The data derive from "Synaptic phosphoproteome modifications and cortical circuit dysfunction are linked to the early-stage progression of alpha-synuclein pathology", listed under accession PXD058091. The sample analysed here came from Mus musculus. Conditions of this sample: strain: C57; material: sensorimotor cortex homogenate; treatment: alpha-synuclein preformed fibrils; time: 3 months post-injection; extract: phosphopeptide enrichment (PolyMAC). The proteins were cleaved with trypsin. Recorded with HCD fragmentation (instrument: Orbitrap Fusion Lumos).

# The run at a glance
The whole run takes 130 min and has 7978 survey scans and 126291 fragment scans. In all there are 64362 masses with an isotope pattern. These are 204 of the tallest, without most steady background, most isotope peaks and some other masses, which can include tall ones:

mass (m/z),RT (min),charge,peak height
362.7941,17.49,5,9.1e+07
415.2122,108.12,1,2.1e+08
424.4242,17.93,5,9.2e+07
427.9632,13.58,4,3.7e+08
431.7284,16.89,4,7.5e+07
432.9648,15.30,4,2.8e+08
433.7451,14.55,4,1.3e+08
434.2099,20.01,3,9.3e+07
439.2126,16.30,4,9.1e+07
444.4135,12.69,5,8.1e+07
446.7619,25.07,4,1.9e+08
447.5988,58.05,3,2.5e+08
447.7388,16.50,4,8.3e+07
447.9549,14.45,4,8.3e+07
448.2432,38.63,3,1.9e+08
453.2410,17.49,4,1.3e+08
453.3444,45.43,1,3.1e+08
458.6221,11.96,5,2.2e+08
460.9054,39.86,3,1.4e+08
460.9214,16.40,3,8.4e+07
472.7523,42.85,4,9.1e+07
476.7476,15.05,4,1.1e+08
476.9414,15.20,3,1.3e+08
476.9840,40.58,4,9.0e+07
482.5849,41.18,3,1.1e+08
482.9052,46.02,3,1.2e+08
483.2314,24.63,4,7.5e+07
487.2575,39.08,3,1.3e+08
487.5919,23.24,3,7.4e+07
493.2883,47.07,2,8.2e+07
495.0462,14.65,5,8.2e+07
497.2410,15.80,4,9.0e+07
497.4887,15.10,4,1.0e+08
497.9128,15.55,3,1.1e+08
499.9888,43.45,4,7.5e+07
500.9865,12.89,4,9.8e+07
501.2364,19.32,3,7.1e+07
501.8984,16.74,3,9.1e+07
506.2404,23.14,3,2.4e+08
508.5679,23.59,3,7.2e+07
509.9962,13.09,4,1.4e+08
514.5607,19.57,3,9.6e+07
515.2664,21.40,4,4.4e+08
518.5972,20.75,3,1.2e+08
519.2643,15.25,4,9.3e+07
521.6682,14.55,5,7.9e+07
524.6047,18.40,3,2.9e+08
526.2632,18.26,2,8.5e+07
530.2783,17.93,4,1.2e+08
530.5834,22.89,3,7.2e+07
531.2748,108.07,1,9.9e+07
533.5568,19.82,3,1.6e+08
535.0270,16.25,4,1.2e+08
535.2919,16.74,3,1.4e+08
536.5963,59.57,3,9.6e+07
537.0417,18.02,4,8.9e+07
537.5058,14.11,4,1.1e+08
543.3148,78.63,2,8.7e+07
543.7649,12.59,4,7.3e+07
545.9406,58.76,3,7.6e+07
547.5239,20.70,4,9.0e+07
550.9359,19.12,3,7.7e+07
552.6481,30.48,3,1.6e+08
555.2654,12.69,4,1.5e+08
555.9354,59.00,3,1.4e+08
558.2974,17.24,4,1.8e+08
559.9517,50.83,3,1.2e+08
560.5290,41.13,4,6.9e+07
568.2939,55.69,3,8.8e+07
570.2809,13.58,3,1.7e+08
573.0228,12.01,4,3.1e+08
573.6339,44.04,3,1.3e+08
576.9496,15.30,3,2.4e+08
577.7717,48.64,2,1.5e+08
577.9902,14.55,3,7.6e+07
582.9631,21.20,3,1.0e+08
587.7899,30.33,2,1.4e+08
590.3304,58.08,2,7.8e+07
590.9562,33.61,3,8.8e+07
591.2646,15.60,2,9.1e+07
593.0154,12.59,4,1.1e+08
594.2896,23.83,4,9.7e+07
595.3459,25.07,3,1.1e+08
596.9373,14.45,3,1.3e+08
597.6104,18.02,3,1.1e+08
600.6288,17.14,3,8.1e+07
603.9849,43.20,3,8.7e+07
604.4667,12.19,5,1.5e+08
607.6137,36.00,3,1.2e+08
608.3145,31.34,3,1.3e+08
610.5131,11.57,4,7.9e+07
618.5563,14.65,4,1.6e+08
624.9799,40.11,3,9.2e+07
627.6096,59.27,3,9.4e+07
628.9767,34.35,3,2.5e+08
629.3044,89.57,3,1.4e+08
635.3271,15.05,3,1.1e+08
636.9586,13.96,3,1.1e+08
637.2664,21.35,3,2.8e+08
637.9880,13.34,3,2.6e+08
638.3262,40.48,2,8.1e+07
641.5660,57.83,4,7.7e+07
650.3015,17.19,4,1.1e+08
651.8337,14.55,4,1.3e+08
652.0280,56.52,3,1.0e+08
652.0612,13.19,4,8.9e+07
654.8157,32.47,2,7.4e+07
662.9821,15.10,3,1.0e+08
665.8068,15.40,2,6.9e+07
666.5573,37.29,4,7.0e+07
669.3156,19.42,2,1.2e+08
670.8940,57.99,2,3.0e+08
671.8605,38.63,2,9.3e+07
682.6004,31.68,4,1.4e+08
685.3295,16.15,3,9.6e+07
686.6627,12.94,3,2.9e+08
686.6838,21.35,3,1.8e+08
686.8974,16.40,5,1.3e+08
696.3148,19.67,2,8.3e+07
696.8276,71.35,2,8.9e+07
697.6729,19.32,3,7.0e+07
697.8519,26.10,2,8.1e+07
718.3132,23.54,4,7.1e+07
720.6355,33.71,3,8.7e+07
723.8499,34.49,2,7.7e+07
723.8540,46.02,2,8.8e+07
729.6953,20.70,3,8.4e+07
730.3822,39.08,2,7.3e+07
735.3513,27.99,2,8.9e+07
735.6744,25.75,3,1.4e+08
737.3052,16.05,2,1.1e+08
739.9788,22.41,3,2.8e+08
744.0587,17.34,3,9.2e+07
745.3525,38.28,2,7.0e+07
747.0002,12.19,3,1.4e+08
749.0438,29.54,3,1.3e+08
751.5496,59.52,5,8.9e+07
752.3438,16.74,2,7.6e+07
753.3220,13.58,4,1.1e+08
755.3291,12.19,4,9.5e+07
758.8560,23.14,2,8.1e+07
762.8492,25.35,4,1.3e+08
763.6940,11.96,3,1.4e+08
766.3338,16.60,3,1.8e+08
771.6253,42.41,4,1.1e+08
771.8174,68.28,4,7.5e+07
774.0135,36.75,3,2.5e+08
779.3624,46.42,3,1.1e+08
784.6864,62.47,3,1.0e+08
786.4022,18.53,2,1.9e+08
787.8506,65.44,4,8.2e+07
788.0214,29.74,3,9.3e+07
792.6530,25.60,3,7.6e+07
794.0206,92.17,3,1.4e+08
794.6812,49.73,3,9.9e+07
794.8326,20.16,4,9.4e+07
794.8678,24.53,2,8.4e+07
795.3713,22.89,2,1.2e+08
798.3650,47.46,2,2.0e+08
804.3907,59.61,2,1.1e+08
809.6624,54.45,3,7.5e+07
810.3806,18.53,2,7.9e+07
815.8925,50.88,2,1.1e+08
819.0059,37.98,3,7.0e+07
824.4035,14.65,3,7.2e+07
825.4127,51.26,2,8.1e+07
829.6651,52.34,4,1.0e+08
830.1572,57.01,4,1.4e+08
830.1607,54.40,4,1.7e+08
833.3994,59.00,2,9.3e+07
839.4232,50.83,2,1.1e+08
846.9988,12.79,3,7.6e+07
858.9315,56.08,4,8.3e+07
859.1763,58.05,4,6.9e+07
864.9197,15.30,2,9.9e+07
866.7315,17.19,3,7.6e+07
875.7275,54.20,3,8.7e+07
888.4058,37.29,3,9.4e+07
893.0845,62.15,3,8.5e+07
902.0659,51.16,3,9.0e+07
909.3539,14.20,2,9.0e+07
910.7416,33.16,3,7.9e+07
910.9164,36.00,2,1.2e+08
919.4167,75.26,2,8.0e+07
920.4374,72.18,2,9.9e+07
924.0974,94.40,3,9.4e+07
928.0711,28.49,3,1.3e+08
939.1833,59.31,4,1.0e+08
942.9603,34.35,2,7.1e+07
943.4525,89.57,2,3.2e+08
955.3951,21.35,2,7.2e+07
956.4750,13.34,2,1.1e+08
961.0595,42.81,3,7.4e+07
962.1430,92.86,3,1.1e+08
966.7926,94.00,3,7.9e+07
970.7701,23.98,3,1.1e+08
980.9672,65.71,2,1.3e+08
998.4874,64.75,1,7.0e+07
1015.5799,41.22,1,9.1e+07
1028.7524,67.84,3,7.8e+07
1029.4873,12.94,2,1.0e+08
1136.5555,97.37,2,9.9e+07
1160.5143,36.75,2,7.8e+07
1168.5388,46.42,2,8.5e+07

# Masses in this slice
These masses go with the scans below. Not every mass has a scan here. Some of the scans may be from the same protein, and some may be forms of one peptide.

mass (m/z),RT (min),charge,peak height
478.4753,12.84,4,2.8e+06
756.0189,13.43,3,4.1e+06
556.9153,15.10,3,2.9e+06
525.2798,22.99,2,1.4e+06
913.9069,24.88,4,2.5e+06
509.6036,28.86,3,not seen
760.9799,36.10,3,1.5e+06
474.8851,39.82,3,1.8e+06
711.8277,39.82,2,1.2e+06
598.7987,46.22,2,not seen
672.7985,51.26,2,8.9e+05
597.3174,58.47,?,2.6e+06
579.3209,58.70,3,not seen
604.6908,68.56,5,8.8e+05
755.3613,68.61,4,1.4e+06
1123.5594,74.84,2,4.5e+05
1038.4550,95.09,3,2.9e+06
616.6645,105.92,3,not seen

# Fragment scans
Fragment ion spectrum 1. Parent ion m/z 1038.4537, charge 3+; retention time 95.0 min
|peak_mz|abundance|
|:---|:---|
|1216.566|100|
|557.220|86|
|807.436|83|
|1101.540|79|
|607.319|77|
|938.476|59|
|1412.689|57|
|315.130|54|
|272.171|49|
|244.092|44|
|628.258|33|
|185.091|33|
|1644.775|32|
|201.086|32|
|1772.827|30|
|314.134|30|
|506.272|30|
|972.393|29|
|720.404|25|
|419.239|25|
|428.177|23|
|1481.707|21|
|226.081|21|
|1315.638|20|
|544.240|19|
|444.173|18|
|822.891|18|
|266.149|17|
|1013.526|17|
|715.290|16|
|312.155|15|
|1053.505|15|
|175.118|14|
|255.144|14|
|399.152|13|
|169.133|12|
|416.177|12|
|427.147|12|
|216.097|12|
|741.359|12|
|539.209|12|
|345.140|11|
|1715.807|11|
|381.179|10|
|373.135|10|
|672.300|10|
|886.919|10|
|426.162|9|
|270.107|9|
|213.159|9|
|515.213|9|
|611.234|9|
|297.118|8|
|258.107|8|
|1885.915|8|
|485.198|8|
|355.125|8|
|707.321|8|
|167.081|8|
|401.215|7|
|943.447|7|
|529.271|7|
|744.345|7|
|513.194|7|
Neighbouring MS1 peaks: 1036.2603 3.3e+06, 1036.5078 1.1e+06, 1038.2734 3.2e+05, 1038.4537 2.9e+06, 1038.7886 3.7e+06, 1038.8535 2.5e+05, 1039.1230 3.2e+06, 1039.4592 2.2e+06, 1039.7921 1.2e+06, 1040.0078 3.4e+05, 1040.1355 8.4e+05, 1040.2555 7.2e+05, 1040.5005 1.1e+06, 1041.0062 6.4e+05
Marked peaks: b2-H2O 167.081; y1 175.118; b2 185.091; int AE 201.086; int SQ 216.097; int EN-H2O 226.081; int EN 244.092; y2-NH3 255.144; int QE 258.107; y2 272.171; int AEN-H2O 297.118; int PVD 312.155; b3 314.134; int AEN 315.130; int SQE 345.140; int ENE-H2O 355.125; int ENE 373.135; int EASQ 416.177; y3 419.239; b4 428.177; int AENE 444.173; y4 506.272; b5-H2O 539.209; b5 557.220; y5 607.319; b6-NH3 611.234; b6 628.258; b7 715.290; y6 720.404; y13-H3PO4^2 741.359; y7 807.436; y14-H3PO4^2 822.891; y16-H3PO4^2 886.919; y8 938.476; b9 972.393; y9 1101.540; y10 1216.566; y11 1315.638; y12 1412.689; y13-H3PO4 1481.707; y14-H3PO4 1644.775; y15-H3PO4 1715.807; y16-H3PO4 1772.827; y17-H3PO4 1885.915
Suggested sequence: (ac)-AAENEASQESALGAYS(ph)PVDYMSITSFPR (confidence 99%)
From: Glutathione hydrolase 7 (Ggt7, Q99JP7)

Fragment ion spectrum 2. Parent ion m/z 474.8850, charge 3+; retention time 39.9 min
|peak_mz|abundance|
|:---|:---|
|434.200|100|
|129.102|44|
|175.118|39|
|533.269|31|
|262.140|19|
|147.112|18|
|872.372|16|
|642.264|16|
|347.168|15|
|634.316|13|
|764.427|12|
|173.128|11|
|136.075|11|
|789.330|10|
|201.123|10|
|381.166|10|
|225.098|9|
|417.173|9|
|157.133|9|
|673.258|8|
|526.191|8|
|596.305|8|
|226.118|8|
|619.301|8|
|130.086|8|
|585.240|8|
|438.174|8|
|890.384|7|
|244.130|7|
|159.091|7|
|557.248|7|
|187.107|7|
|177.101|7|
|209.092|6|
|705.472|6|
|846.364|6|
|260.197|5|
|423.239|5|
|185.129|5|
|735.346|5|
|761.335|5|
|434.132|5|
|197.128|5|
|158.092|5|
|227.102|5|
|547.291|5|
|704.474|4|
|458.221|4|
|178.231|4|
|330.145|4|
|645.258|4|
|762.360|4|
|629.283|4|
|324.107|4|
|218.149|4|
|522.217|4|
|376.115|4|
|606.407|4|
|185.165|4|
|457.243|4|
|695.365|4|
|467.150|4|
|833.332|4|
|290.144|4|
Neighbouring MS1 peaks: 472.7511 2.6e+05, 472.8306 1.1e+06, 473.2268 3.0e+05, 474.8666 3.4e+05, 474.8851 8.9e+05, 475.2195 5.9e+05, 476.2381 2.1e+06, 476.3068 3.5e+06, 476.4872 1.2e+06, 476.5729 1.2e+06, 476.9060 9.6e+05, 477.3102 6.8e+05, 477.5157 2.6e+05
Marked peaks: y1-NH3 158.092; int TV-CO 173.128; y1 175.118; int VS 187.107; int TV 201.123; y4-NH3^2 209.092; int VSG-H2O 226.118; int VSG 244.130; y2 290.144; y3-NH3 330.145; y3 347.168; y4-NH3 417.173; y4 434.200; b4 438.174; y5 533.269; a5 557.248; b5 585.240; y6 634.316; b6 642.264; a7 761.335; b7 789.330; b8-H2O 872.372; b8 890.384
Suggested sequence: DQHGFGFTVSGDR (confidence 99%)
From: Rho guanine nucleotide exchange factor 11 (Arhgef11, Q68FM7)

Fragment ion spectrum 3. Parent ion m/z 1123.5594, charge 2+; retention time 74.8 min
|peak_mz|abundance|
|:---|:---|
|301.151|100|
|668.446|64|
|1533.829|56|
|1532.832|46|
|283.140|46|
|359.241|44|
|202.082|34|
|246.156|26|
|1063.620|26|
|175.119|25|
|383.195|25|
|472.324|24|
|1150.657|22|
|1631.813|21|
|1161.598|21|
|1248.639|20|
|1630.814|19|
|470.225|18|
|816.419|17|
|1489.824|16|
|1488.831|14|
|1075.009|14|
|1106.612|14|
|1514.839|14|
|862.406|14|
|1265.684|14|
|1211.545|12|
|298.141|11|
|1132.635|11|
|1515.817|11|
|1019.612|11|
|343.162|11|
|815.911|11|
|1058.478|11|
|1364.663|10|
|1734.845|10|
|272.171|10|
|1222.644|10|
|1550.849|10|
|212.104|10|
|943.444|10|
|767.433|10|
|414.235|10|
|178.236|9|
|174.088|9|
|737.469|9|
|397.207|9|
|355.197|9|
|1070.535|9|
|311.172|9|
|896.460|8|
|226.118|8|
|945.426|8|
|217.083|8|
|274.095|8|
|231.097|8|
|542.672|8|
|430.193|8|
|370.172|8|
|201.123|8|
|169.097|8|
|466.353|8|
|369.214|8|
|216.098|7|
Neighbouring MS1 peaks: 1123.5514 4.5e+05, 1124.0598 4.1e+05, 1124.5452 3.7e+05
Marked peaks: a2 174.088; y1 175.119; int LS 201.123; b2 202.082; int PQ 226.118; y2 246.156; b3-H2O 283.140; b3 301.151; y3 359.241; int DPGL 383.195; b4-NH3 397.207; b4 414.235; int PGLDS 470.225; y4 472.324; y6 668.446; y7-H3PO4 737.469; y15^2 815.911; y15^2+i 816.419; y10-H3PO4 1063.620; y11-H3PO4 1150.657; y10 1161.598; y11 1248.639; y12-H3PO4 1265.684; y15-H3PO4 1532.832; y15-H3PO4+i 1533.829; y15 1630.814; y15+i 1631.813
Suggested sequence: NSVLSDPGLDSPQTS(ph)PVILAR (confidence 98%)
From: Rho guanine nucleotide exchange factor 11 (Arhgef11, Q68FM7)

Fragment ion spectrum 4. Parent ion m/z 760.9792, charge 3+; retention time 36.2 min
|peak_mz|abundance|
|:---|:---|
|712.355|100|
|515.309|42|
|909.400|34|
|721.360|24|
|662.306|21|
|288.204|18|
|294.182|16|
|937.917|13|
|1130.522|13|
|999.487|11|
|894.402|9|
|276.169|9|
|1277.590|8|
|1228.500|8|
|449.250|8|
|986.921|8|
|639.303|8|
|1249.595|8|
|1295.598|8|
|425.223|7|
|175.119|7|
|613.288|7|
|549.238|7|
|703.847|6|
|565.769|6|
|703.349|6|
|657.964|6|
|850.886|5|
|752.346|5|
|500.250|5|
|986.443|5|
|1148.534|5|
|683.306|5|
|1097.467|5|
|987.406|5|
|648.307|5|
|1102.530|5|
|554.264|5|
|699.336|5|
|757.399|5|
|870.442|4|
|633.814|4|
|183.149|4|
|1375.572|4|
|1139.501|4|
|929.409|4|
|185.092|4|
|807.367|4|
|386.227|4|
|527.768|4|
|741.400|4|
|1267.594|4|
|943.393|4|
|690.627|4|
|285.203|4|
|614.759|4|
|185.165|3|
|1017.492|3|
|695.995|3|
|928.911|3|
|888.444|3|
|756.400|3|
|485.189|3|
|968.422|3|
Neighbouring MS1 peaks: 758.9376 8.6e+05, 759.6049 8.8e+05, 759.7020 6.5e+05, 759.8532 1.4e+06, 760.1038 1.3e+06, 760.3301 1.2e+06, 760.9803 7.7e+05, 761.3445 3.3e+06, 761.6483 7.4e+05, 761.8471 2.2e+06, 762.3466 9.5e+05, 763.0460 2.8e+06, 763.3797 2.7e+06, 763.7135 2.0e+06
Marked peaks: y1 175.119; a2 183.149; y2 276.169; y6^2 386.227; y8-H3PO4^2 449.250; y12-NH3^2 683.306; y17-H3PO4^2 943.393; y18-H3PO4^2 986.921
Suggested sequence: LPSS(ph)SSEMGSQDGS(ph)PLRETR (confidence 30%); else LPSSS(ph)SEMGSQDGS(ph)PLRETR (confidence 25%); else LPSSSS(ph)EMGSQDGS(ph)PLRETR (confidence 15%); else LPSSSSEMGS(ph)QDGS(ph)PLRETR (confidence 10%)
From: Glutathione hydrolase 7 (Ggt7, Q99JP7), if the peptide is right

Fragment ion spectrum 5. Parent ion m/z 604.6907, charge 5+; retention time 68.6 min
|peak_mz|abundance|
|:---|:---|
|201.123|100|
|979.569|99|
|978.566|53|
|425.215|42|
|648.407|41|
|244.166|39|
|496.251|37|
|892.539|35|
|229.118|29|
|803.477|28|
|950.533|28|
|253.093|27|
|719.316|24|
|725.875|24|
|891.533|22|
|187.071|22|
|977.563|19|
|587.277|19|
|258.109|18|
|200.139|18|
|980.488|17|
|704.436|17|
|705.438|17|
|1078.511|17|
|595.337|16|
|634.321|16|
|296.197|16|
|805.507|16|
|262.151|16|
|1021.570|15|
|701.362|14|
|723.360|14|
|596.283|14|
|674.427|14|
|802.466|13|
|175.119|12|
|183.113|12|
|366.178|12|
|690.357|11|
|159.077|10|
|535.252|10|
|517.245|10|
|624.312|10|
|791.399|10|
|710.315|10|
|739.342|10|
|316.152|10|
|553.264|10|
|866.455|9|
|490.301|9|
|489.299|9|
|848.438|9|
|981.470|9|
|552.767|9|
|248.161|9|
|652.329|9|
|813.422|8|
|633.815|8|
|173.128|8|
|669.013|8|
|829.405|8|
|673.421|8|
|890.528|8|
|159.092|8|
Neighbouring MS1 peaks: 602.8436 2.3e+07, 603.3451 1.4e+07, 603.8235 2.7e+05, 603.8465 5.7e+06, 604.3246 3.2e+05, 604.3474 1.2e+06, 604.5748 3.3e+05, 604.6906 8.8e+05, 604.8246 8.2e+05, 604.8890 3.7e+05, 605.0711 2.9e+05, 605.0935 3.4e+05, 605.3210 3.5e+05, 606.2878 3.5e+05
Marked peaks: immonium W 159.092; y1 175.119; b2 253.093; y2 262.151; b3 366.178; y3 425.215; y4 496.251; b9^2 517.245; b10^2 552.767; b10^2+i 553.264; b11-H2O^2 587.277; b11^2 596.283; y6 624.312; b13-H2O^2 710.315; b13^2 719.316; y7 739.342; y15^2 791.399; b8-H2O 829.405; y9 981.470; y10 1078.511
Suggested sequence: DHLTAATHWASMDPAVVHPELN(deam)GAAYSR via the M+1 peak (confidence 90%)
From: C-terminal-binding protein 1 (Ctbp1, O88712)

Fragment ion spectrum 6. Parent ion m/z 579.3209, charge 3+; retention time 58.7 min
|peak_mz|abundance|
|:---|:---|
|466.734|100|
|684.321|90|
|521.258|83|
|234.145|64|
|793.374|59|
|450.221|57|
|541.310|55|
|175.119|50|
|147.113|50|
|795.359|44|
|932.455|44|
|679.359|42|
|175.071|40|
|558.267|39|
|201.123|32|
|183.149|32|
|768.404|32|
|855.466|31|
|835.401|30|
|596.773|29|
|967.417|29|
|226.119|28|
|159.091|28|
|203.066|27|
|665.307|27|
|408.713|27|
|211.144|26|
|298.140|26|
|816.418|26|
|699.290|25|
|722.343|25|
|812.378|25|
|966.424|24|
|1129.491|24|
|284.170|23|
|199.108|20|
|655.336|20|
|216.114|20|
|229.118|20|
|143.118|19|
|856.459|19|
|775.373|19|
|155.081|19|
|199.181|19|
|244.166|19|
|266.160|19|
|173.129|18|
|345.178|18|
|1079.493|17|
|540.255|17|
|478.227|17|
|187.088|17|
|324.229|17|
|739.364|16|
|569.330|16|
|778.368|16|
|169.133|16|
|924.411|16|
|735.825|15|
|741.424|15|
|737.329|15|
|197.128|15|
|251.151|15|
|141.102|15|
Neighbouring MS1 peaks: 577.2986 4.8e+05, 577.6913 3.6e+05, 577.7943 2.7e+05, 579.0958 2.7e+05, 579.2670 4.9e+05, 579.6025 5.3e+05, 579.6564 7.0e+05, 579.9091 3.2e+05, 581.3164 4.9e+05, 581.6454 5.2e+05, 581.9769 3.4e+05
Marked peaks: y1 147.113; immonium W 159.091; b2-H2O 226.119; y2-H2O 266.160; y2 284.170; b4-H2O 540.255; y5 541.310; b4 558.267; y7 741.424; b6 768.404; y8 855.466
Suggested sequence: DKWQPLLNTVTGVHK (confidence 99%)
From: E3 ubiquitin-protein ligase HERC2 (Herc2, Q4U2R1)

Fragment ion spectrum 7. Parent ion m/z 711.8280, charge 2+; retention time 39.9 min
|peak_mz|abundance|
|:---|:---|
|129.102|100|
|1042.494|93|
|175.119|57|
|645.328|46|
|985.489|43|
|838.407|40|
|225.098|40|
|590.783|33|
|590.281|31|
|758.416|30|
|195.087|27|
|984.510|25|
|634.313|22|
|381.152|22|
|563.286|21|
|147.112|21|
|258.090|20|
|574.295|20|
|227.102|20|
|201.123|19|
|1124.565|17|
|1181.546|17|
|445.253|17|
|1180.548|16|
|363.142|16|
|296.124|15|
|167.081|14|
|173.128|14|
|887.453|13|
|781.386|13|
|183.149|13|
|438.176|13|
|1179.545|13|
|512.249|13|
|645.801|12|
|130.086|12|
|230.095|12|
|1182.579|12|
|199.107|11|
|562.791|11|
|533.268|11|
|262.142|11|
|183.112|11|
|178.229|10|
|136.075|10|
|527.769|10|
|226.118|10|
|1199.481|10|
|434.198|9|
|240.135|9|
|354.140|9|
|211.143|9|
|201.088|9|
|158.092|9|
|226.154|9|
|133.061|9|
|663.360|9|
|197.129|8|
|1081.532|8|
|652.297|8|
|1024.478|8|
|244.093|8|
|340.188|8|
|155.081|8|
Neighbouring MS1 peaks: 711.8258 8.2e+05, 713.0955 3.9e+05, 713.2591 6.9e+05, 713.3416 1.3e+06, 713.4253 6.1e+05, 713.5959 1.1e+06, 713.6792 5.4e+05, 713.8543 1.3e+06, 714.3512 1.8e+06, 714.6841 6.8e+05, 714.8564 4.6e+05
Same neutral mass as scan 2, in a different charge state and at about the same time. The peaks in common include scan 2's b4, y1, y4, y5 and y6.
Marked peaks: y1-NH3 158.092; y1 175.119; b2 244.093; b3-H2O 363.142; b3 381.152; y4 434.198; b4 438.176; y5 533.268; y11^2 590.281; y11^2+i 590.783; y6 634.313; y12-NH3^2 645.801; y7 781.386; y8 838.407; y10-H2O 1024.478; y10 1042.494; y11 1179.545; y11+i 1180.548; y11+2i 1181.546
Suggested sequence: DQHGFGFTVSGDR (confidence 99%)
From: Rho guanine nucleotide exchange factor 11 (Arhgef11, Q68FM7)

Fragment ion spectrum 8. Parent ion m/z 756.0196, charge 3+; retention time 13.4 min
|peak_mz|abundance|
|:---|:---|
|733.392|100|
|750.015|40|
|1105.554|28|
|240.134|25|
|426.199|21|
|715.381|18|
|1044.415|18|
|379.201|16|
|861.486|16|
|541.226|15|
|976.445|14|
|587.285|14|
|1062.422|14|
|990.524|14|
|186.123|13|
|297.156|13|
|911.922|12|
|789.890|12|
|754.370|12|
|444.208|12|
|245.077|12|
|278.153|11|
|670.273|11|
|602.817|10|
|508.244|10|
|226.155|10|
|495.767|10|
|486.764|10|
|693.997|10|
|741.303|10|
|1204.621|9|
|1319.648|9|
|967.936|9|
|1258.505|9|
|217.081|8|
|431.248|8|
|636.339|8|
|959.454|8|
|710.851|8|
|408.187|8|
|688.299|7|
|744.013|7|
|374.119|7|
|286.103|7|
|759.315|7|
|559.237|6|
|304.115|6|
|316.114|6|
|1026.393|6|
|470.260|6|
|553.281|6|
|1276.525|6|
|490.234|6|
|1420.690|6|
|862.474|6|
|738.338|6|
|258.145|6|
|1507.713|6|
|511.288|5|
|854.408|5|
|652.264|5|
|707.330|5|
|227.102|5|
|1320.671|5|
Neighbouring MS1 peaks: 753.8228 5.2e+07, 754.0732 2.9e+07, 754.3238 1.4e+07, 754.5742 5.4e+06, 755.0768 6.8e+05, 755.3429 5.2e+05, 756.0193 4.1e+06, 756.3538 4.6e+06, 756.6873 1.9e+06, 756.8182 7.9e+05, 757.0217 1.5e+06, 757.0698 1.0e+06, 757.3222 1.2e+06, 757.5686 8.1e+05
Marked peaks: int GK 186.123; int TD 217.081; int KP 226.155; int KE-H2O 240.134; int ED 245.077; int KE 258.145; y2 278.153; int STD-H2O 286.103; b3-H2O 297.156; int STD 304.115; int DEA 316.114; int EDE 374.119; y3 379.201; b4-H2O 426.199; y7^2 431.248; b4 444.208; y8-H2O^2 486.764; y4-H2O 490.234; y8^2 495.767; y4 508.244; b5-H2O 541.226; y9^2 553.281; b5 559.237; int PKETM 587.285; y10^2 602.817; y5 636.339; b6-H2O 670.273; y18^3 693.997; y12^2 710.851; y6-H2O 715.381; y6 733.392; b7-H2O 741.303; parent-H2O^3 750.015; y13^2 754.370; b7 759.315; y14^2 789.890; y15^2 854.408; y7 861.486; y16^2 911.922; y17-NH3^2 967.936; y17^2 976.445; y8 990.524; b10-H2O 1044.415; b10 1062.422; y9 1105.554; y10 1204.621; b12-H2O 1258.505; b12 1276.525; y11 1319.648; y12 1420.690
Suggested sequence: EGKEDEASTDVDEKPKETMK (confidence 99%)
From: Monocarboxylate transporter 1 (Slc16a1, P53986)

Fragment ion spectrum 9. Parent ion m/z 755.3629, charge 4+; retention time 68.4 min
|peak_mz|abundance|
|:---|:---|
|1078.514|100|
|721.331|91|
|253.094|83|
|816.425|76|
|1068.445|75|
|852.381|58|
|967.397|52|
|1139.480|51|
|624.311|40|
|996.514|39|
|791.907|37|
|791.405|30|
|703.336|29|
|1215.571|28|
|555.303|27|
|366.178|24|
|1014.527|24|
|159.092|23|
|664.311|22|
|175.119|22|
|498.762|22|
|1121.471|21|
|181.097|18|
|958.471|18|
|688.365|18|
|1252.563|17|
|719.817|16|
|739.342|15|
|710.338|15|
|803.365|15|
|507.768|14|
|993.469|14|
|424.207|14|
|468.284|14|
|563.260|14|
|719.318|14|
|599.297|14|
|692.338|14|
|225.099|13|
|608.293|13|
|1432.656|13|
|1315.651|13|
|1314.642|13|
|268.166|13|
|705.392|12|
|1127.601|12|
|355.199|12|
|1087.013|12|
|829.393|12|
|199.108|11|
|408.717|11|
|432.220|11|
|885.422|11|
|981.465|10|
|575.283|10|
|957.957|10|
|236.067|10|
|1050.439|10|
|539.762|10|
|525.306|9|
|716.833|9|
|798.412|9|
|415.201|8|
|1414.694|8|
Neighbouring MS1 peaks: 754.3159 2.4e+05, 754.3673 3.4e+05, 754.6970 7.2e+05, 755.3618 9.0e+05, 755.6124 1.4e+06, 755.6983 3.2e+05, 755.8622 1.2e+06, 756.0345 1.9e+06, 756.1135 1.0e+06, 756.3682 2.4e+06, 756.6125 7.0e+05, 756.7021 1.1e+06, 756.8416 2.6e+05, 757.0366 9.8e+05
Marked peaks: immonium W 159.092; y1 175.119; a2 225.099; b2 253.094; int PAV 268.166; b3 366.178; b8-H2O^2 415.201; b8^2 424.207; y10^2 539.762; y11^2 608.293; y6 624.311; b7-H2O 692.338; b13^2 719.318; b13^2+i 719.817; y7-H2O 721.331; y7 739.342; y15^2 791.405; y15^2+i 791.907; b15^2 803.365; b8-H2O 829.393; y18^2 957.957; y9 981.465; y19^2 993.469; y10 1078.514; y11 1215.571; y12 1314.642; y12+i 1315.651
Suggested sequence: DHLTAATHWASMDPAVVHPELN(deam)GAAYSR (confidence 99%)
From: C-terminal-binding protein 1 (Ctbp1, O88712)

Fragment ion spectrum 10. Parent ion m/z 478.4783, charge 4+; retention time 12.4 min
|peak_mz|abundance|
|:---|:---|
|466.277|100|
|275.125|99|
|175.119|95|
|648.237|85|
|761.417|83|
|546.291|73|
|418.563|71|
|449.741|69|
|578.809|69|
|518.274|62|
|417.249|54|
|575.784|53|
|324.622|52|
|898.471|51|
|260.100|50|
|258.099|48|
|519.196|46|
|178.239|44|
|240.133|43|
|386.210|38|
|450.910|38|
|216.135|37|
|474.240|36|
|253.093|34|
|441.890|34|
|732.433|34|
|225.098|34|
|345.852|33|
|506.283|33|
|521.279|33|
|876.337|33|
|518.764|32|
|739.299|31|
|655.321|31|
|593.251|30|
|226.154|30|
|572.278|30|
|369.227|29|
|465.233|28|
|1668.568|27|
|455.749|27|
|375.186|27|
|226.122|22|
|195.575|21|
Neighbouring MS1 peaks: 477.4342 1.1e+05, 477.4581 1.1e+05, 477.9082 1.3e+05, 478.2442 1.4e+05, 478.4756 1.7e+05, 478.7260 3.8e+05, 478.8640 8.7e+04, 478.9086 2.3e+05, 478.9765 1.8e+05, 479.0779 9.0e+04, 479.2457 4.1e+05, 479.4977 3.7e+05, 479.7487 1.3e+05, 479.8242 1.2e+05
Marked peaks: y1 175.119; int SK 216.135; int HS 225.098; int DH 253.093; b4^2 260.100; b2 275.125; b5^2 324.622; y8^3 345.852; y3 417.249; y7^2 449.741; y8^2 518.274; b4 519.196; y4 546.291; y9^2 575.784; b5 648.237; y6 761.417; y7 898.471
Suggested sequence: HHEDEIDHHSKEIER (confidence 90%)
From: ATPase inhibitor, mitochondrial (Atp5if1, O35143)

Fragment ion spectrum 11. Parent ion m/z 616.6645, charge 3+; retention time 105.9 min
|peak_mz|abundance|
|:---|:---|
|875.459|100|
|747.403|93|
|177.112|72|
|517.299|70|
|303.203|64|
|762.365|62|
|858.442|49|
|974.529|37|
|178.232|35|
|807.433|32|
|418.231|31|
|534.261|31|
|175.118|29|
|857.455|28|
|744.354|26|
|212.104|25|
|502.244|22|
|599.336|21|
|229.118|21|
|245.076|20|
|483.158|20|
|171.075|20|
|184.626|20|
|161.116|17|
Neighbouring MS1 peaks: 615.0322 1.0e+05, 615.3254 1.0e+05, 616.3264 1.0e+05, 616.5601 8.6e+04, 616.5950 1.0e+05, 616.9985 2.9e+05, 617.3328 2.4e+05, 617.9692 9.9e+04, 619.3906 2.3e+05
Marked peaks: -
Suggested sequence: no reliable match
Seems to contain ions of: LGFSEVELVQMVVDGVK/3 at m/z 617.00, with y3 303.203; y4 418.231; y5 517.299; y7 747.403; b7 762.365; y9 974.529

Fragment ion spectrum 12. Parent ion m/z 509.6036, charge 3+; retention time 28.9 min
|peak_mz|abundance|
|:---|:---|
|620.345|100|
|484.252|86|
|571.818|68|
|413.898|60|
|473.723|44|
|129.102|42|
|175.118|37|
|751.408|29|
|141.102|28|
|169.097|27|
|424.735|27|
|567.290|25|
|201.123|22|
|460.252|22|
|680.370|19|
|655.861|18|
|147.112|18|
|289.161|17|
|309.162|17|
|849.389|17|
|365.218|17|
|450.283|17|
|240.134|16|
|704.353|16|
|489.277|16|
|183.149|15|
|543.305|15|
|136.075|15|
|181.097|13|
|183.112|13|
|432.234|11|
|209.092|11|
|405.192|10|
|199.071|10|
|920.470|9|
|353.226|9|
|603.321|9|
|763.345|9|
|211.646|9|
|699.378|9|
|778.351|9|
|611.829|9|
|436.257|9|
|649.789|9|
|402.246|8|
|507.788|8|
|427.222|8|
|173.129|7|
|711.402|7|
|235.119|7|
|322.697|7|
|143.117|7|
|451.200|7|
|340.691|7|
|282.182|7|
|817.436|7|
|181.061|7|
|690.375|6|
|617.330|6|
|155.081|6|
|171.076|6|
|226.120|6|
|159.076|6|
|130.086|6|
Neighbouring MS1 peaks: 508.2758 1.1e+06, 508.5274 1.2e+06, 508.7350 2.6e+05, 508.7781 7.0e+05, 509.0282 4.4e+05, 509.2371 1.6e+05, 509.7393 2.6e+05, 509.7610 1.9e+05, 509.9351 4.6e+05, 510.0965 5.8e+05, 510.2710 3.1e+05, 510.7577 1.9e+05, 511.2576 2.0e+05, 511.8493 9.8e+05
Marked peaks: y1 175.118; b2-H2O 199.071; int APG 226.120; y11^3 413.898; y8^2 507.788; y9^2 543.305; y10^2 571.818; y11-NH3^2 611.829; y11^2 620.345; y12^2 655.861; y13-H2O^2 690.375; y13^2 699.378
Suggested sequence: ESAPGALREEALQR (confidence 99%)
From: Glutathione hydrolase 7 (Ggt7, Q99JP7)

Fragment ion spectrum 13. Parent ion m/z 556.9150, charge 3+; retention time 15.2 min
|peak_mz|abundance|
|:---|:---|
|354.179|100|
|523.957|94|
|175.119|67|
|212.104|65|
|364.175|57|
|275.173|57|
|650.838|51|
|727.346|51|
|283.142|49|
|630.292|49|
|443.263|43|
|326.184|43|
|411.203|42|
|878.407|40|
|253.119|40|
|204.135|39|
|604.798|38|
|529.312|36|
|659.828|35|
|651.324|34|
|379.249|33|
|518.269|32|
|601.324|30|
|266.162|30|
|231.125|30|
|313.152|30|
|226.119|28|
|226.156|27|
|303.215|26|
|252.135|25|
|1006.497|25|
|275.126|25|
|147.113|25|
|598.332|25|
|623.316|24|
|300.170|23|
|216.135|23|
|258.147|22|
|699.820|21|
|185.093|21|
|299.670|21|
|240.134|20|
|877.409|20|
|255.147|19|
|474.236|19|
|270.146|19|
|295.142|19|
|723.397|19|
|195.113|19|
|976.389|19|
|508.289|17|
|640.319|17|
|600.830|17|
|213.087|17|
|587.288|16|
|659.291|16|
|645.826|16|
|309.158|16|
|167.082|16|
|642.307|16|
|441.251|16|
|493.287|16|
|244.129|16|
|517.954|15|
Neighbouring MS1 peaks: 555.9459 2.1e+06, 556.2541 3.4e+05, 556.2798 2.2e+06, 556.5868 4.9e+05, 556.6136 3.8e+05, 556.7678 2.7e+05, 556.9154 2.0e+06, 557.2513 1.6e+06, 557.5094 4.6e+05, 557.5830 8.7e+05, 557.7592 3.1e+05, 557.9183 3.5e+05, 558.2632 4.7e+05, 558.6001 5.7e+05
Marked peaks: -
Suggested sequence: no confident match

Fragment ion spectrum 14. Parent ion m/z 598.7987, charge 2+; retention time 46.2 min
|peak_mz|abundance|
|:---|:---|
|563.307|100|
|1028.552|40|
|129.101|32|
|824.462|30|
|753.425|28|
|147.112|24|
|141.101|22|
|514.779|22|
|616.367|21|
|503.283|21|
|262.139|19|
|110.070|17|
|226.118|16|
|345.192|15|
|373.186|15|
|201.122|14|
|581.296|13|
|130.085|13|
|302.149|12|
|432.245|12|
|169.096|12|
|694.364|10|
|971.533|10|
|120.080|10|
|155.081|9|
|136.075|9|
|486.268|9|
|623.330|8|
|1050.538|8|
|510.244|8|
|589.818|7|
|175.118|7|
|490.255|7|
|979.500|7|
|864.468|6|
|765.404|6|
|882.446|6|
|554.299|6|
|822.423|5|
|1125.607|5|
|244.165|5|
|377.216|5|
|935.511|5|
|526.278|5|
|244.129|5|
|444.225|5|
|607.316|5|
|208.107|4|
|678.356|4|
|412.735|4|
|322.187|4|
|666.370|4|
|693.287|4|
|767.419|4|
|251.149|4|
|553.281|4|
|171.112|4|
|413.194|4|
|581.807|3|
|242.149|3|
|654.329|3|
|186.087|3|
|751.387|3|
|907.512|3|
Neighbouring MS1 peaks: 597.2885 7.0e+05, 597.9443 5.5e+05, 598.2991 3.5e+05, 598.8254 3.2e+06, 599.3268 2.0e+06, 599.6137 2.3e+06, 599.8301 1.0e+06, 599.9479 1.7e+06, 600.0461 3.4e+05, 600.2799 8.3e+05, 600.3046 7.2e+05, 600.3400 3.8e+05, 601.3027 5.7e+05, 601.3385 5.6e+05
Marked peaks: -
Suggested sequence: not identified
Seems to contain ions of: APGFAHLAGLDK/2 at m/z 598.83, with y1 147.112; b2 169.096; b3 226.118; y2 262.139; b4 373.186; y4 432.245; b5 444.225; y5 503.283; y6 616.367; b7 694.364; y7 753.425; b8 765.404; b9 822.423; y8 824.462; b10 935.511; y9 971.533; y10 1028.552; b11 1050.538; y11 1125.607

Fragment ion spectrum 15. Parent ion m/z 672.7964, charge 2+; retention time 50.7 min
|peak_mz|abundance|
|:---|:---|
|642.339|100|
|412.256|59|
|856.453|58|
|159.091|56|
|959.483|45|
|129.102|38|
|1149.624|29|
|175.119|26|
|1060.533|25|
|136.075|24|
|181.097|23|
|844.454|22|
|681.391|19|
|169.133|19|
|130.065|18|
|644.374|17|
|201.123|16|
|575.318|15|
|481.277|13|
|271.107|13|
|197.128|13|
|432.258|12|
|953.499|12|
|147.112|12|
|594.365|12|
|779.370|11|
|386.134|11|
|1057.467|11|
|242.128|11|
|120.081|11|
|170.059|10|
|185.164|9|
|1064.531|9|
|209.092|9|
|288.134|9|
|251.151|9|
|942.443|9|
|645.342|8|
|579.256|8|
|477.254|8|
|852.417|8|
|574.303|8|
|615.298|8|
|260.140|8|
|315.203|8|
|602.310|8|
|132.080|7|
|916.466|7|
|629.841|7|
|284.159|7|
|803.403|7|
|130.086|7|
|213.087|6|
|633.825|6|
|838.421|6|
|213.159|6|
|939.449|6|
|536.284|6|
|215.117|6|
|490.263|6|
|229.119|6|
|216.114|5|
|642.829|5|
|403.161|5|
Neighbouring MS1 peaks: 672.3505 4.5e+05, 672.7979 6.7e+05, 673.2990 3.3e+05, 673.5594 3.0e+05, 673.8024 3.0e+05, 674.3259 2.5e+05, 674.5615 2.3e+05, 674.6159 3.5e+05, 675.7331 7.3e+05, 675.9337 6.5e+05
Marked peaks: y1-H2O 129.102; y1-NH3 130.086; immonium Y 136.075; y1 147.112; immonium W 159.091; y2-NH3 201.123; a2 260.140; b2 288.134; y3 315.203; b3 403.161; y4 412.256; y5-H3PO4 481.277; y5 579.256; y6-H3PO4 594.365; y7-H3PO4 681.391; y7 779.370; y8-H3PO4 844.454; y8 942.443; y9-H3PO4 959.483; y9 1057.467; y10-H3PO4 1060.533
Suggested sequence: WTDYSLS(ph)PPAK (confidence 99%)
From: Rho guanine nucleotide exchange factor 11 (Arhgef11, Q68FM7)

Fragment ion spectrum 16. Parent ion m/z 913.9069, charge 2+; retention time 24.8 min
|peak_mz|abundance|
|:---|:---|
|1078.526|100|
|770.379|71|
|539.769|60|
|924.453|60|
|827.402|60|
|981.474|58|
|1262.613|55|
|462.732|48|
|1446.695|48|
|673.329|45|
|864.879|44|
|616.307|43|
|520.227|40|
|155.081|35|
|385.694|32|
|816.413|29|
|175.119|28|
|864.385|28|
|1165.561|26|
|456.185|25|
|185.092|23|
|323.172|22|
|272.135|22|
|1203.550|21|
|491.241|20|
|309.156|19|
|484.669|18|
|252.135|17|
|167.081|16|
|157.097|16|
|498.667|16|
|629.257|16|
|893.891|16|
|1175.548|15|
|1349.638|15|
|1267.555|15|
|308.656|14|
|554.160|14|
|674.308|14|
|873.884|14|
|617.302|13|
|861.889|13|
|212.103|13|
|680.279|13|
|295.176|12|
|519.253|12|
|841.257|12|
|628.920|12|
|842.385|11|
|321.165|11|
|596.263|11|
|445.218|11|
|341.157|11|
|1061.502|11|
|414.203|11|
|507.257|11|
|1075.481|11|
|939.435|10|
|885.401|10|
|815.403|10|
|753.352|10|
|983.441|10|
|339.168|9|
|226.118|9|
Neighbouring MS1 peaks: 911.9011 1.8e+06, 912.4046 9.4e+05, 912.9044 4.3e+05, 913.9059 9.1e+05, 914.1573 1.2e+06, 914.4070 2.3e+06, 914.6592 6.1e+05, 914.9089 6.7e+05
Marked peaks: -
Suggested sequence: unassigned

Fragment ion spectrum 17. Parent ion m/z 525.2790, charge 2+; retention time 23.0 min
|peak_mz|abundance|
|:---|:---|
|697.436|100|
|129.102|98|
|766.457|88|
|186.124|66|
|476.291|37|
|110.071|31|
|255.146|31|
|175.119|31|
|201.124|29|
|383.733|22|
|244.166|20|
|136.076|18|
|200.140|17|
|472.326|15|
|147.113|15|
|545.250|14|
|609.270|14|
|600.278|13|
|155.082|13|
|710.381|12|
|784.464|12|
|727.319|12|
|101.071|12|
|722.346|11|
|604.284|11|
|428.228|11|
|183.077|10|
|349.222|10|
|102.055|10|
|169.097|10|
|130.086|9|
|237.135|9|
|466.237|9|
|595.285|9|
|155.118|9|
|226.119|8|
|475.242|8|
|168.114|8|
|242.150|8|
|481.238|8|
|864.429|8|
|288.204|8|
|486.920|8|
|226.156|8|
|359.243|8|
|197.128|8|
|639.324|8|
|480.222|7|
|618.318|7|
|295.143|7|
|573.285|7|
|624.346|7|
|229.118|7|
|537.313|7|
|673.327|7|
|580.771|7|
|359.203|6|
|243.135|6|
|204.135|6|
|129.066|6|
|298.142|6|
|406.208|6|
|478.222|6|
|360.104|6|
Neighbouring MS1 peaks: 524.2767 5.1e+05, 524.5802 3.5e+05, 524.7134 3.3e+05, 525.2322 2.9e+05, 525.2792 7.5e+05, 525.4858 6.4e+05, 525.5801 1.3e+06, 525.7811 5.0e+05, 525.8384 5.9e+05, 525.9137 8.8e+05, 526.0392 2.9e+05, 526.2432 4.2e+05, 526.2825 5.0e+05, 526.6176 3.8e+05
Marked peaks: immonium Q 101.071; b2-H2O 168.114; b2-NH3 169.097; y1 175.119; b2 186.124; int PQ 226.119; int QL 242.150; b3-H3PO4 255.146; y2 288.204; y6^2 349.222; y3 359.243; y7-H3PO4^2 383.733; y4 472.326; parent-H3PO4^2 476.291; y6 697.436; y7-H3PO4 766.457; y7 864.429
Suggested sequence: GKS(ph)PQLALR (confidence 99%)
From: UBX domain-containing protein 6 (Ubxn6, Q99PL6)

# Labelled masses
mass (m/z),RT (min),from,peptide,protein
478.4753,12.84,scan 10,HHEDEIDHHSKEIER,Atp5if1
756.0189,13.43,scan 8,EGKEDEASTDVDEKPKETMK,Slc16a1
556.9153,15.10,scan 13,no label,-
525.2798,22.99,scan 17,GKS(ph)PQLALR,Ubxn6
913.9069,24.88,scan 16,no label,-
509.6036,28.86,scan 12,ESAPGALREEALQR,Ggt7
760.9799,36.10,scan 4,LPSS(ph)SSEMGSQDGS(ph)PLRETR (only a guess),"Ggt7, if the peptide is right"
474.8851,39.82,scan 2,DQHGFGFTVSGDR,Arhgef11
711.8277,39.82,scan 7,DQHGFGFTVSGDR,Arhgef11
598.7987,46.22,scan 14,no label,-
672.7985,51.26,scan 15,WTDYSLS(ph)PPAK,Arhgef11
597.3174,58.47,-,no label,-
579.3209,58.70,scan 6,DKWQPLLNTVTGVHK,Herc2
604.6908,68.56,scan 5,DHLTAATHWASMDPAVVHPELN(deam)GAAYSR via the M+1 peak,Ctbp1
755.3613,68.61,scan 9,DHLTAATHWASMDPAVVHPELN(deam)GAAYSR,Ctbp1
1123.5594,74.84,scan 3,NSVLSDPGLDSPQTS(ph)PVILAR,Arhgef11
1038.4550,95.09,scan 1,(ac)-AAENEASQESALGAYS(ph)PVDYMSITSFPR,Ggt7
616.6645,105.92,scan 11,no label,-

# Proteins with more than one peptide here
- Scans 1 and 12: 2 peptides of Glutathione hydrolase 7 (Ggt7, Q99JP7). These scans cover residues 2-29 and 207-220 of its 662 residues. Scan 4 may belong here too.
- Scans 2, 3, 7 and 15: 3 peptides of Rho guanine nucleotide exchange factor 11 (Arhgef11, Q68FM7). These scans cover residues 53-65, 281-301 and 1504-1514 of its 1552 residues.